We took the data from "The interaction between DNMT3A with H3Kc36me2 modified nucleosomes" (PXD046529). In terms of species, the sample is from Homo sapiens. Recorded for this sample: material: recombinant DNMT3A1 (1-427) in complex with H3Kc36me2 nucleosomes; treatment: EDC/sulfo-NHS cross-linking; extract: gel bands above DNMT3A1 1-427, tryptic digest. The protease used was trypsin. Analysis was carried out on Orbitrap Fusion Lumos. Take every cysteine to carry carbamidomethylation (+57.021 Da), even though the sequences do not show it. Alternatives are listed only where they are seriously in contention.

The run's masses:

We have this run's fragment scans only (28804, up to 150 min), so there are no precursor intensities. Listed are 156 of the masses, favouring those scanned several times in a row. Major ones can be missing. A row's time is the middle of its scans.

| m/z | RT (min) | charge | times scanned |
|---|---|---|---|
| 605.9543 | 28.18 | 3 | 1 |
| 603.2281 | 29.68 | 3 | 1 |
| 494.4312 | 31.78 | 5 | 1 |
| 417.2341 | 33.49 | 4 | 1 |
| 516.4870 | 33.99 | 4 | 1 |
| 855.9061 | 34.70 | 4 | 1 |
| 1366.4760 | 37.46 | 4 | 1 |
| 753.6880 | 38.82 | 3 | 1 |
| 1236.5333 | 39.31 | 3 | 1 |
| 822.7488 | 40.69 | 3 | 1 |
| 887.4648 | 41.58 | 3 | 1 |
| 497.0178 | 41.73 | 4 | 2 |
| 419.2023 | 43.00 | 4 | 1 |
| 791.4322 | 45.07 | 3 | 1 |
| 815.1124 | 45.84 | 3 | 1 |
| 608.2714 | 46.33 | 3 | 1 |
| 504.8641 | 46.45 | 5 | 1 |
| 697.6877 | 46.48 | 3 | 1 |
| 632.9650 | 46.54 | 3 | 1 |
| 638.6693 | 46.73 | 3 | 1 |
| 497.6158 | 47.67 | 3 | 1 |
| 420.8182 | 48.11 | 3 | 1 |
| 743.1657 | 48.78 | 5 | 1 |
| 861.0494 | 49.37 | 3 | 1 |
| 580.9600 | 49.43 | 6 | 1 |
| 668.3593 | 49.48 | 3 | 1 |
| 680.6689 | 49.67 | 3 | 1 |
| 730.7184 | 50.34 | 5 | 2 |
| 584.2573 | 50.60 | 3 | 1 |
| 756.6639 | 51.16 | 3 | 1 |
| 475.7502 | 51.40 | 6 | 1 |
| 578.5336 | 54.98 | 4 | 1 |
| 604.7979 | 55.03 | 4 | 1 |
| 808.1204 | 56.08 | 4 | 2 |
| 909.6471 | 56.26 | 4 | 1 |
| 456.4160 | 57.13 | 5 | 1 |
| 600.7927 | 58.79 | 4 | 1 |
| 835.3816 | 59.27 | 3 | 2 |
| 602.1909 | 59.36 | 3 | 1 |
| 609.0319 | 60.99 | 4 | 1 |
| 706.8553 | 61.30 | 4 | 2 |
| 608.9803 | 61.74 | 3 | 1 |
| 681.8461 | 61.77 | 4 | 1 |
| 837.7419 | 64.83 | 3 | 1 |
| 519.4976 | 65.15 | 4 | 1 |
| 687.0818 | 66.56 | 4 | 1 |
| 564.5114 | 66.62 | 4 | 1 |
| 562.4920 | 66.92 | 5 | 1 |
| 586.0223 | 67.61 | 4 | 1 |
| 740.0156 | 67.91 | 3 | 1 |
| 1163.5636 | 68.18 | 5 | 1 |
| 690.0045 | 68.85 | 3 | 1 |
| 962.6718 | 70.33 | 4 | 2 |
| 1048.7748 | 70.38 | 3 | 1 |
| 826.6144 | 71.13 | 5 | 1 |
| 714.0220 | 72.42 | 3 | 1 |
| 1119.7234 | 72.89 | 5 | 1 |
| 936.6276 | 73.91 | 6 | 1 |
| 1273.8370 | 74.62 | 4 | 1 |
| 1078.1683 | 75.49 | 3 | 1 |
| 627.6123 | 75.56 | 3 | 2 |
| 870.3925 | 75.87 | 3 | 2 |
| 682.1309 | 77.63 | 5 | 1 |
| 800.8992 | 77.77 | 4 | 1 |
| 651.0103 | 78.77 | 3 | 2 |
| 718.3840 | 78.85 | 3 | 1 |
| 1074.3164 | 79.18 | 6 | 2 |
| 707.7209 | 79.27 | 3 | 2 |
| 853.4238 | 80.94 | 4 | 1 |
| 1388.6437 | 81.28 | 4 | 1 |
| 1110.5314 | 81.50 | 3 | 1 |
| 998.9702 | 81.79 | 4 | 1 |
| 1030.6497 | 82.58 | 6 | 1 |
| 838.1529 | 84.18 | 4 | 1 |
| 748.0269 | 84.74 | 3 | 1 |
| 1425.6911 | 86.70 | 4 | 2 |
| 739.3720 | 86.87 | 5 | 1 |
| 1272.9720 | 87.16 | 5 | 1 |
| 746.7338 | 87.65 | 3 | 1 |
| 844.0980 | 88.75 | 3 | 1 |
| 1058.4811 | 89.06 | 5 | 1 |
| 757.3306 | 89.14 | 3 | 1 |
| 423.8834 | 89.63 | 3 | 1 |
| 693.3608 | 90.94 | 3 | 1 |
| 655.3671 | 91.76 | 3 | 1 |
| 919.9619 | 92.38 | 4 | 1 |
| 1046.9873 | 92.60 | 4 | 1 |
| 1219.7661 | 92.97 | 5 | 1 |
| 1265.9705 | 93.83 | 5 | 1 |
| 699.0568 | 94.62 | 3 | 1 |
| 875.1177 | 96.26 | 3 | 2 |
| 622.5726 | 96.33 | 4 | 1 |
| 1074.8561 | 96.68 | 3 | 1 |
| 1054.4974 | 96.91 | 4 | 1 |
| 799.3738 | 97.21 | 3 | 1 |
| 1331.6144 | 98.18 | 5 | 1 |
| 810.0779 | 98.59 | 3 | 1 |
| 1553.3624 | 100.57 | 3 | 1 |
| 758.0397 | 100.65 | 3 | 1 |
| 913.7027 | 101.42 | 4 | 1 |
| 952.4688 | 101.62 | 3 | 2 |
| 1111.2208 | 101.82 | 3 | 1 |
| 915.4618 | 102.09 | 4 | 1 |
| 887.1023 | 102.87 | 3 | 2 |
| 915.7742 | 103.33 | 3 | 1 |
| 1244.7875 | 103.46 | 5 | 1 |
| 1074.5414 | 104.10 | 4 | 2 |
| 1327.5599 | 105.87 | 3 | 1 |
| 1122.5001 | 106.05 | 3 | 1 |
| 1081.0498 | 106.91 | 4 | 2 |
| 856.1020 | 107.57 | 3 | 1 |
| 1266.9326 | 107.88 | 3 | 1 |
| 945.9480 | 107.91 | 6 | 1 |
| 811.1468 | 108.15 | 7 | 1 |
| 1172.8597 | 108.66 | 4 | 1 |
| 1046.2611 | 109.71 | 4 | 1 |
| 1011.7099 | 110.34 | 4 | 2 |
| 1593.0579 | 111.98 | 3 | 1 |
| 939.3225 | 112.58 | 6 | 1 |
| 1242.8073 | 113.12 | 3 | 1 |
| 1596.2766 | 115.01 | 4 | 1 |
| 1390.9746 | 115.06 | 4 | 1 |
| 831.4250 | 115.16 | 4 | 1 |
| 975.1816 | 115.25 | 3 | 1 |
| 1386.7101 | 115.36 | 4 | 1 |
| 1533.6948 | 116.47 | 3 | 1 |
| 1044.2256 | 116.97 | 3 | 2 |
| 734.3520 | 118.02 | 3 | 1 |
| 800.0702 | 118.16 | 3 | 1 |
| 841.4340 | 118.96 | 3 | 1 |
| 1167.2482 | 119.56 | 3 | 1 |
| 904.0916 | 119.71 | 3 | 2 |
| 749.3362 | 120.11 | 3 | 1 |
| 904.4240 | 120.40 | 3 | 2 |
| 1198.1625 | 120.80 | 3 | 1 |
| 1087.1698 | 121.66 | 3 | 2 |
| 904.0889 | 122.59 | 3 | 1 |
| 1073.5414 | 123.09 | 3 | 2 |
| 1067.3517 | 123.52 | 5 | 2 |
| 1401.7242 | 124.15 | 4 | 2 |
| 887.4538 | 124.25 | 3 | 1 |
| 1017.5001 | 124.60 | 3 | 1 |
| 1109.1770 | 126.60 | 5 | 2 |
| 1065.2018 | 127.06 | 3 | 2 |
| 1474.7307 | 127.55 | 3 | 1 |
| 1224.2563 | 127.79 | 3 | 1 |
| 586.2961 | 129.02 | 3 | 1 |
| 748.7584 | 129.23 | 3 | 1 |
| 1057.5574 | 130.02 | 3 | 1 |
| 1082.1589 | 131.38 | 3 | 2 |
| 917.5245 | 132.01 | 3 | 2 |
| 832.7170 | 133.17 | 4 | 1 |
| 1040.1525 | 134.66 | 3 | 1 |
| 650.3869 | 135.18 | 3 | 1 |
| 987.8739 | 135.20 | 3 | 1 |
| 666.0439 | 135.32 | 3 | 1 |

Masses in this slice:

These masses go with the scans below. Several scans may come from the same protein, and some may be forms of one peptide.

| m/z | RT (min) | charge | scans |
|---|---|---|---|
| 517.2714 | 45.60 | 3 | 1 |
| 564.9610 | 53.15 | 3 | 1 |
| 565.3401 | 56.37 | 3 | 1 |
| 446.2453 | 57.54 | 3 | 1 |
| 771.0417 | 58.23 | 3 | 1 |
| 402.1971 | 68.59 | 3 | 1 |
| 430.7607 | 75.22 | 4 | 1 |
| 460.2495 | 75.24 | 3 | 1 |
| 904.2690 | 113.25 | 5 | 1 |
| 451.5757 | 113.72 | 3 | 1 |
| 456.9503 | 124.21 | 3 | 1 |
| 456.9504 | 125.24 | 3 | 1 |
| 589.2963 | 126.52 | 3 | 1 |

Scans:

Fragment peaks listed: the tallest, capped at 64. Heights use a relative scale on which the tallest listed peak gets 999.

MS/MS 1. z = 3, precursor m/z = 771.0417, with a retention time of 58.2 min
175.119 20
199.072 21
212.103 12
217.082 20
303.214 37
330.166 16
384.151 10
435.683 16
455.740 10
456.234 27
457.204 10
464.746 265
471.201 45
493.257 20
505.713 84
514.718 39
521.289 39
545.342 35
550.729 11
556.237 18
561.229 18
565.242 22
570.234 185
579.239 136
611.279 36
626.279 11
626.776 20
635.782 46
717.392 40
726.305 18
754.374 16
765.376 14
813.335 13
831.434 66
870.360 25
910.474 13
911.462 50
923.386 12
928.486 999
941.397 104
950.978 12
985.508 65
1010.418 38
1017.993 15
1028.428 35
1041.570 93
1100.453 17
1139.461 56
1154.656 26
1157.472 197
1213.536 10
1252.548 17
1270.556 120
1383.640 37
Ranking:
#1 MVQVHELSCEGISK[Acetyl]SYVFR (toss-up, 40%)
#2 other (toss-up, 60%)
Ions assigned: 175.12 is y1; 330.17 is int(ELS); 455.74 is y7-18(2+); 456.23 is y7-17(2+); 464.75 is y7(2+); 521.29 is y8(2+); 626.78 is b11-18(2+); 635.78 is b11(2+); 765.38 is parent-17(3+); 910.47 is y7-18; 911.46 is y7-17; 928.49 is y7; 1041.57 is y8; 1213.54 is b10; 1252.55 is b11-18; 1270.56 is b11; 1383.64 is b12

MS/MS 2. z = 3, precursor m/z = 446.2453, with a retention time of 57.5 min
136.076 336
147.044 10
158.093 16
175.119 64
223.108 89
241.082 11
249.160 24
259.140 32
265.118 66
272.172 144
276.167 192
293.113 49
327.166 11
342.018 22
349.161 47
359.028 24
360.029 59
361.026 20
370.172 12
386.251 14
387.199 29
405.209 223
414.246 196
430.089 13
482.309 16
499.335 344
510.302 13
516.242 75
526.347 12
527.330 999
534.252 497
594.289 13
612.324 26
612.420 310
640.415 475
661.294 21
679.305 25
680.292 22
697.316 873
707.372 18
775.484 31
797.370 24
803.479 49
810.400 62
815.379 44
Ranking:
#1 RISGLIYEETR (near certain, 99%)
Ions assigned: 136.08 is Imm-Y; 158.09 is y1-17; 175.12 is y1; 259.14 is y2-17; 265.12 is int(YE-28); 276.17 is y2; 293.11 is int(YE); 349.16 is y5(2+); 386.25 is a4; 387.20 is y3-18; 405.21 is y3; 414.25 is b4; 499.34 is a5; 510.30 is b5-17; 516.24 is y4-18; 527.33 is b5; 534.25 is y4; 612.42 is a6; 640.42 is b6; 679.31 is y5-18; 680.29 is y5-17; 697.32 is y5; 775.48 is a7; 803.48 is b7; 810.40 is y6

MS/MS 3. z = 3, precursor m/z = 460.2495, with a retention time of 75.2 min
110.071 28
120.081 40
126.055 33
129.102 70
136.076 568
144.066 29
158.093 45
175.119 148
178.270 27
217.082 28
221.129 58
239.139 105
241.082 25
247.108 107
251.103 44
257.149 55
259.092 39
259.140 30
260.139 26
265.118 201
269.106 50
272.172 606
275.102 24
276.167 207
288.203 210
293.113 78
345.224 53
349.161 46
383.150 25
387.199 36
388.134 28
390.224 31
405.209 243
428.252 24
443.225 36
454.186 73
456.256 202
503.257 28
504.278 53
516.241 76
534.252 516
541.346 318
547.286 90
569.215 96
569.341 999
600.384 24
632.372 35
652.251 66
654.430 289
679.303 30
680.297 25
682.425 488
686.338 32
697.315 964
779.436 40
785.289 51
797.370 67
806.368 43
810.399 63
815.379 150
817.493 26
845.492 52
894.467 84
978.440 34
Compared with scan 2, the neutral mass is about 42.01 Da heavier. Recurring here: that scan's y1, y2, y3, y4, y5, y5(2+) and y6. Shifted by that mass: scan 2's b4 to 456.26, b5 to 569.34, b6 to 682.43, b7 to 845.49.
Ranking:
#1 [Acetyl]-RISGLIYEETR (likely, 65%)
#2 other (long shot, 35%)
Ions assigned: 136.08 is Imm-Y; 158.09 is y1-17; 175.12 is y1; 241.08 is int(EE-18); 259.09 is int(EE); 259.14 is y2-17; 265.12 is int(YE-28); 275.10 is int(YE-18); 276.17 is y2; 293.11 is int(YE); 349.16 is y5(2+); 387.20 is y3-18; 405.21 is y3; 456.26 is b4; 516.24 is y4-18; 534.25 is y4; 541.35 is a5; 569.34 is b5; 654.43 is a6; 679.30 is y5-18; 682.43 is b6; 697.32 is y5; 810.40 is y6; 817.49 is a7; 845.49 is b7

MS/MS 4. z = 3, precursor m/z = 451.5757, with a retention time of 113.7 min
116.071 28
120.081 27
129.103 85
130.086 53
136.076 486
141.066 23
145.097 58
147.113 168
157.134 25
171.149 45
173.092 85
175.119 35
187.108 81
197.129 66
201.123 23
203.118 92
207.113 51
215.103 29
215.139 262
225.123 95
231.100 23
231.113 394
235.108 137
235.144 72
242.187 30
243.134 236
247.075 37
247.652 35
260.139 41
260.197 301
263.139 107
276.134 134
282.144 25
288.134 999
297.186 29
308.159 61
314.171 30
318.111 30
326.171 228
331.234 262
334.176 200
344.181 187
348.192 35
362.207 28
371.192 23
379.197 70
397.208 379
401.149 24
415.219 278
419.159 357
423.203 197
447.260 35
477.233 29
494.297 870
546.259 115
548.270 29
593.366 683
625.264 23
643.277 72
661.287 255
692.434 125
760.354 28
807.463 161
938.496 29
Ranking:
#1 [Acetyl]-TVTAMDVVYALK (very likely, 90%)
Ions assigned: 116.07 is a1; 129.10 is y1-18; 130.09 is y1-17; 136.08 is Imm-Y; 145.10 is int(TA-28); 147.11 is y1; 173.09 is int(TA); 187.11 is int(DV-28); 201.12 is int(VT); 207.11 is int(YA-28); 215.10 is int(DV); 215.14 is a2; 225.12 is b2-18; 235.11 is int(YA); 235.14 is int(VY-28); 242.19 is y2-18; 243.13 is b2; 247.08 is int(MD); 247.65 is y4(2+); 260.20 is y2; 263.14 is int(VY); 297.19 is y5(2+); 314.17 is int(DVV); 318.11 is int(AMD); 326.17 is b3-18; 331.23 is y3; 334.18 is int(VYA); 344.18 is b3; 348.19 is int(YAL); 362.21 is int(VVY); 397.21 is b4-18; 415.22 is b4; 419.16 is int(TAMD); 447.26 is int(VYAL); 477.23 is int(DVVY); 494.30 is y4; 546.26 is b5; 593.37 is y5; 643.28 is b6-18; 661.29 is b6; 692.43 is y6; 760.35 is b7; 807.46 is y7; 938.50 is y8

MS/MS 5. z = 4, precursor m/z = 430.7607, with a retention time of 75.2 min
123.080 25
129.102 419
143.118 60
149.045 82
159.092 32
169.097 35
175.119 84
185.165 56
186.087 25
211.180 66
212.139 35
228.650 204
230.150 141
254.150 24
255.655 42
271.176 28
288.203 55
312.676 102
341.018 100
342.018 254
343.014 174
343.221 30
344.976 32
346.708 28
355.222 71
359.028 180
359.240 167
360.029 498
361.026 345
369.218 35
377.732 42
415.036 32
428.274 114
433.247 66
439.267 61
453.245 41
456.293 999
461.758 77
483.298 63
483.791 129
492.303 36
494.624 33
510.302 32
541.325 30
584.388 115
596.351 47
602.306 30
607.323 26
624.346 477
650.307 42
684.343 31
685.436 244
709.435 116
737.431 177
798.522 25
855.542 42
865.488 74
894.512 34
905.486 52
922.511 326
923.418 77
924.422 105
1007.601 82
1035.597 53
Ranking:
#1 [Delta:H(2)C(2)]-VLRDNIQGITKPAIR (likely, 80%)
#2 other (long shot, 20%)
Ions assigned: 169.10 is int(PA); 175.12 is y1; 186.09 is int(QG); 211.18 is a2; 212.14 is int(TK-18); 228.65 is y4(2+); 230.15 is int(TK); 255.66 is b4(2+); 271.18 is y2-17; 288.20 is y2; 312.68 is b5(2+); 343.22 is y6(2+); 359.24 is y3; 369.22 is b6(2+); 428.27 is y8(2+); 433.25 is b7(2+); 439.27 is y4-17; 453.25 is b8-17(2+); 456.29 is y4; 461.76 is b8(2+); 483.30 is y9-18(2+); 483.79 is y9-17(2+); 492.30 is y9(2+); 494.62 is y13(3+); 510.30 is b4; 584.39 is y5; 596.35 is a5; 607.32 is b5-17; 624.35 is b5; 685.44 is y6; 709.44 is a6; 737.43 is b6; 798.52 is y7; 855.54 is y8; 865.49 is b7; 894.51 is a8; 905.49 is b8-17; 922.51 is b8; 1007.60 is a9; 1035.60 is b9

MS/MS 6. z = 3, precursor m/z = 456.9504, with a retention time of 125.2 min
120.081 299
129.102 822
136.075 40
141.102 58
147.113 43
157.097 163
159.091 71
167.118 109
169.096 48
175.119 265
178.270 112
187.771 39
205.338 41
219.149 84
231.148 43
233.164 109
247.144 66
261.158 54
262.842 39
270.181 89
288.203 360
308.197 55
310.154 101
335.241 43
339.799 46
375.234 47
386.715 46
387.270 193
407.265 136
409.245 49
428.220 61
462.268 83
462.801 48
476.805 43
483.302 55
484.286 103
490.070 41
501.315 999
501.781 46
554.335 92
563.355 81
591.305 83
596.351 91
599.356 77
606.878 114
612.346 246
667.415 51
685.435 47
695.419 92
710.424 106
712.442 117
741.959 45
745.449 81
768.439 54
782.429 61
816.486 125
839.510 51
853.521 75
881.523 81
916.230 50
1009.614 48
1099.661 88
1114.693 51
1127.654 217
Ranking:
#1 GVLKVFLE[Dehydrated]NVIR (very likely, 90%)
Ions assigned: 120.08 is Imm-F; 129.10 is a2; 157.10 is b2; 175.12 is y1; 219.15 is int(VF-28); 233.16 is int(FL-28); 247.14 is int(VF); 261.16 is int(FL); 270.18 is b3; 288.20 is y2; 387.27 is y3; 483.30 is y4-18; 484.29 is y4-17; 501.32 is y4; 606.88 is y10(2+); 612.35 is y5; 1099.66 is y9

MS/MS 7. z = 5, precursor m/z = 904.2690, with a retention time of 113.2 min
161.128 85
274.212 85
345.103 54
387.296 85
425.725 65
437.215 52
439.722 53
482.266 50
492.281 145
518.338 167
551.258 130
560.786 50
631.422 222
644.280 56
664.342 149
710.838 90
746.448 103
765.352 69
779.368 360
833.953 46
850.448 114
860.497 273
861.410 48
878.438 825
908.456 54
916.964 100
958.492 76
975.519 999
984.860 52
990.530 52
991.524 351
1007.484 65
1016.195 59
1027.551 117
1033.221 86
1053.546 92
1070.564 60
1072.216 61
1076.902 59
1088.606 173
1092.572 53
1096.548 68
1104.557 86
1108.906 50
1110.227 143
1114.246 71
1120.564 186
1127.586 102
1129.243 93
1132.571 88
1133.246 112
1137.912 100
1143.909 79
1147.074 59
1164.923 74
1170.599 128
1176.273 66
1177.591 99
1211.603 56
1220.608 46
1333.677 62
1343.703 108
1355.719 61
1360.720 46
Ranking:
#1 LGEHNIDVLEGNEQFINAAKIITHPNFNGNTLDNDIMLIK[Acetyl] (long shot, 30%)
#2 LGEHNIDVLEGNEQFINAAK[Acetyl]IITHPNFNGNTLDNDIMLIK (long shot, 5%)
#3 other (likely, 65%)
Ions assigned (first sequence): 345.10 is int(DND); 437.22 is b4; 439.72 is b8(2+); 551.26 is b5; 560.79 is b10(2+); 644.28 is int(PNFNGN); 664.34 is b6; 710.84 is b13(2+); 779.37 is b7; 850.45 is a8; 861.41 is b8-17; 878.44 is b8; 990.53 is y26(3+); 991.52 is b9; 1033.22 is y27(3+); 1092.57 is a10; 1114.25 is y29(3+); 1120.56 is b10; 1133.25 is y30(3+); 1176.27 is y31(3+); 1177.59 is b11

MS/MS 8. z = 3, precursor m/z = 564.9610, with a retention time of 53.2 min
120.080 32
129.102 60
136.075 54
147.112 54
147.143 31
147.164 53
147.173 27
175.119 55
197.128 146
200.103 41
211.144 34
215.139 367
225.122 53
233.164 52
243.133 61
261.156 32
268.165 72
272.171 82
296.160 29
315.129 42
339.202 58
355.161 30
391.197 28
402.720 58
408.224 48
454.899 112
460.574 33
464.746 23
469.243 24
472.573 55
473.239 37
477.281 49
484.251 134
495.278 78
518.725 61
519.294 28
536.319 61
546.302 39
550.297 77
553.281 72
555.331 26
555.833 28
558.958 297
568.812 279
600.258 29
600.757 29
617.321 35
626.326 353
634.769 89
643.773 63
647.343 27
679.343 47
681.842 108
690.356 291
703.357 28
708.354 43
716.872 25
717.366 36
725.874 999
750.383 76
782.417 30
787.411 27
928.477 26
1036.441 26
Ranking: unidentified

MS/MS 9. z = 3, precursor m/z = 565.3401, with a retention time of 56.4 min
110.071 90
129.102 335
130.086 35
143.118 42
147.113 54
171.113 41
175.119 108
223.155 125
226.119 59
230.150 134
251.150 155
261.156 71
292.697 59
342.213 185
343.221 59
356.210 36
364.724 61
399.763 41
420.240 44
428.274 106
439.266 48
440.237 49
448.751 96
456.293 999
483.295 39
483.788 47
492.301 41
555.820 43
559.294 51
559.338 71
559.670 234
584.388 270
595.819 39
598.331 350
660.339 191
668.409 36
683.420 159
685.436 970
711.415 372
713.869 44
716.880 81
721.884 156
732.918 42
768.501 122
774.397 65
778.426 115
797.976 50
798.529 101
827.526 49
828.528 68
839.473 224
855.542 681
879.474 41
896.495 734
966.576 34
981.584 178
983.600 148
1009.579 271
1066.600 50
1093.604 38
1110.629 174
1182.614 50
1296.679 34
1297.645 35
Ranking:
#1 VLRDNIQGITKPAIR (near certain, 99%)
Ions assigned: 143.12 is int(GI-28); 171.11 is int(GI); 175.12 is y1; 230.15 is int(TK); 292.70 is y5(2+); 342.21 is y3-17; 343.22 is y6(2+); 356.21 is b6(2+); 399.76 is y7(2+); 420.24 is b7(2+); 428.27 is y8(2+); 439.27 is y4-17; 440.24 is b8-17(2+); 448.75 is b8(2+); 456.29 is y4; 483.30 is y9-18(2+); 483.79 is y9-17(2+); 492.30 is y9(2+); 555.82 is b10(2+); 559.34 is parent-18(3+); 559.67 is parent-17(3+); 584.39 is y5; 598.33 is b5; 668.41 is y6-17; 683.42 is a6; 685.44 is y6; 711.42 is b6; 732.92 is y13-17(2+); 797.98 is y14(2+); 839.47 is b7; 855.54 is y8; 879.47 is b8-17; 896.50 is b8; 966.58 is y9-17; 981.58 is a9; 983.60 is y9; 1009.58 is b9; 1093.60 is b10-17; 1110.63 is b10

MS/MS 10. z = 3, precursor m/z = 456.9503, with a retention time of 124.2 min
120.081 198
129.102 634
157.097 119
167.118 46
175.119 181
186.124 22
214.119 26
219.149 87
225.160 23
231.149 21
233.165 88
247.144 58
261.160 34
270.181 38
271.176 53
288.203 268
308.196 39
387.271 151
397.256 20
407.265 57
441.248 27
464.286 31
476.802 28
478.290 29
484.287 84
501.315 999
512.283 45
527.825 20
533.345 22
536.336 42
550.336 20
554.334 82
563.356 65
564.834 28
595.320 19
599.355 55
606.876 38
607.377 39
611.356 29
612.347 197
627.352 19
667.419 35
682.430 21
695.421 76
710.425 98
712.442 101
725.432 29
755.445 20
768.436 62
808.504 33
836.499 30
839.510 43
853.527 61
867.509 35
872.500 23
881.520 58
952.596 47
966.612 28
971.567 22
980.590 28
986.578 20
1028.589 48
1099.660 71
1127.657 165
The same precursor as scan 6. Recurring here: that scan's b3, y1, y2, y3, y4, y5, y9 and y10(2+).
Ranking:
#1 GVLKVFLE[Dehydrated]NVIR (very likely, 90%)
Ions assigned: 120.08 is Imm-F; 129.10 is a2; 157.10 is b2; 175.12 is y1; 186.12 is int(NV-28); 214.12 is int(NV); 219.15 is int(VF-28); 233.17 is int(FL-28); 247.14 is int(VF); 261.16 is int(FL); 270.18 is b3; 271.18 is y2-17; 288.20 is y2; 387.27 is y3; 484.29 is y4-17; 501.32 is y4; 550.34 is y9(2+); 595.32 is y5-17; 606.88 is y10(2+); 607.38 is y10(2+) M+1; 612.35 is y5; 725.43 is y6; 872.50 is y7; 971.57 is y8; 1099.66 is y9

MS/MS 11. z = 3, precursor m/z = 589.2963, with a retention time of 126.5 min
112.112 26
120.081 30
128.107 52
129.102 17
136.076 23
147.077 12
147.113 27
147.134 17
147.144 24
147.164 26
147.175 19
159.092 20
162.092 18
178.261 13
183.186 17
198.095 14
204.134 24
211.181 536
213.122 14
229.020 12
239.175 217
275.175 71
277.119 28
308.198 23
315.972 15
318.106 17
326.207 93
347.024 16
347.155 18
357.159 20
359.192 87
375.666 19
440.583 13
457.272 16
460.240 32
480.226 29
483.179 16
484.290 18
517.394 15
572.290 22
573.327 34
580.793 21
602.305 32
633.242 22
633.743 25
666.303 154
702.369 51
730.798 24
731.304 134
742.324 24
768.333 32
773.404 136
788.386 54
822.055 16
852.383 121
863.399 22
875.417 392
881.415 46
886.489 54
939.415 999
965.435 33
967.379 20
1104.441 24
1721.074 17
Ranking: no confident match

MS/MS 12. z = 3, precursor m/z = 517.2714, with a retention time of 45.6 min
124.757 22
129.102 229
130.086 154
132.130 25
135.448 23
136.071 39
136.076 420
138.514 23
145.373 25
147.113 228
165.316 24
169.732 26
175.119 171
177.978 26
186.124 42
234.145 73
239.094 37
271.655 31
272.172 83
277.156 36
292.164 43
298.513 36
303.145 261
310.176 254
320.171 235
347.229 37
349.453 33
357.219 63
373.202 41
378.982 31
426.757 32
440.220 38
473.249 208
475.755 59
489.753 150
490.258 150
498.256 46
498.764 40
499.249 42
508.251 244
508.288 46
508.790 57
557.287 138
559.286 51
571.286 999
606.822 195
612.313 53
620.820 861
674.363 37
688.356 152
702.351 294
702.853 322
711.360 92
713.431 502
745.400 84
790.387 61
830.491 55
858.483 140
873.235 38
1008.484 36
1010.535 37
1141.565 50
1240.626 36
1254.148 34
Ranking: unknown

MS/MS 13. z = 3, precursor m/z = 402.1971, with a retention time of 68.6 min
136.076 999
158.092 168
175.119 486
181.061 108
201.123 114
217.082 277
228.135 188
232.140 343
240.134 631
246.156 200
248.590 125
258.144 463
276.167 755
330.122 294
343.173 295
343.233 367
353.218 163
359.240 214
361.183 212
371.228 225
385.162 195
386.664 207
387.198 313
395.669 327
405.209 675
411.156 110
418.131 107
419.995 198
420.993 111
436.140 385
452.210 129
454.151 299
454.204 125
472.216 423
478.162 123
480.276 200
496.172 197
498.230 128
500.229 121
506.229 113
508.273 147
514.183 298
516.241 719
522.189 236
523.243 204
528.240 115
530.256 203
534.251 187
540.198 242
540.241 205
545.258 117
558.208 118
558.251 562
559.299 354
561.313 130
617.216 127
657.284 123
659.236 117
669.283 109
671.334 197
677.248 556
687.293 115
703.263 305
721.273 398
Relative to scan 2, this peptide measures about 132.14 Da lighter. Shared peaks include that scan's y1, y2 and y3.
Ranking:
#1 ISGLIYEETR, carrying an aluminium ion in place of three protons (+23.958 Da) at an undetermined site (very likely, 90%)
Ions assigned: 136.08 is Imm-Y; 158.09 is y1-17; 175.12 is y1; 201.12 is b2; 240.13 is b3-18; 258.14 is b3; 276.17 is y2; 343.23 is a4; 353.22 is b4-18; 371.23 is b4; 387.20 is y3-18; 405.21 is y3; 540.20 is y4-18; 558.21 is y4; 703.26 is y5-18; 721.27 is y5

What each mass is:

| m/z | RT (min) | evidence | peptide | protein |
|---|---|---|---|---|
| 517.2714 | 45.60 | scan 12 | unassigned | - |
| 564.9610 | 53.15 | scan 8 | unassigned | - |
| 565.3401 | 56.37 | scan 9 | VLRDNIQGITKPAIR | H4C1 |
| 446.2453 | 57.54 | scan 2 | RISGLIYEETR | H4C1 |
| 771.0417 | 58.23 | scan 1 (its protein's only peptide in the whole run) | MVQVHELSCEGISK[Acetyl]SYVFR (only a guess) | SEC23B, if the peptide is right (rests on one peptide) |
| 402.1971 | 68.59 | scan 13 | ISGLIYEETR with an aluminium ion in place of three protons (+23.958 Da); the site is not settled | H4C1 |
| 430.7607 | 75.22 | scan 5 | [Delta:H(2)C(2)]-VLRDNIQGITKPAIR (uncertain) | H4C1, if the peptide is right |
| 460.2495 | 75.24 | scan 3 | [Acetyl]-RISGLIYEETR (uncertain) | H4C1, if the peptide is right |
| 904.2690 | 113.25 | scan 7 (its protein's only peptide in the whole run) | LGEHNIDVLEGNEQFINAAKIITHPNFNGNTLDNDIMLIK[Acetyl] (only a guess) | Trypsin (P00761) of Sus scrofa, a contaminant, if the peptide is right (rests on one peptide) |
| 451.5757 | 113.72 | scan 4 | [Acetyl]-TVTAMDVVYALK | H4C1 |
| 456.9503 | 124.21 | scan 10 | GVLKVFLE[Dehydrated]NVIR | H4C1 |
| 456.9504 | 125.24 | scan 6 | GVLKVFLE[Dehydrated]NVIR | H4C1 |
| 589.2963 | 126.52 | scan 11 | unassigned | - |

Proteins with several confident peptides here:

- Scans 2, 4, 6, 9, 10 and 13: 5 peptides of Histone H4 (H4C1, P62805). These scans cover residues 22-36, 46-68 and 81-92 of its 103 residues. Scans 3 and 5 may belong here too.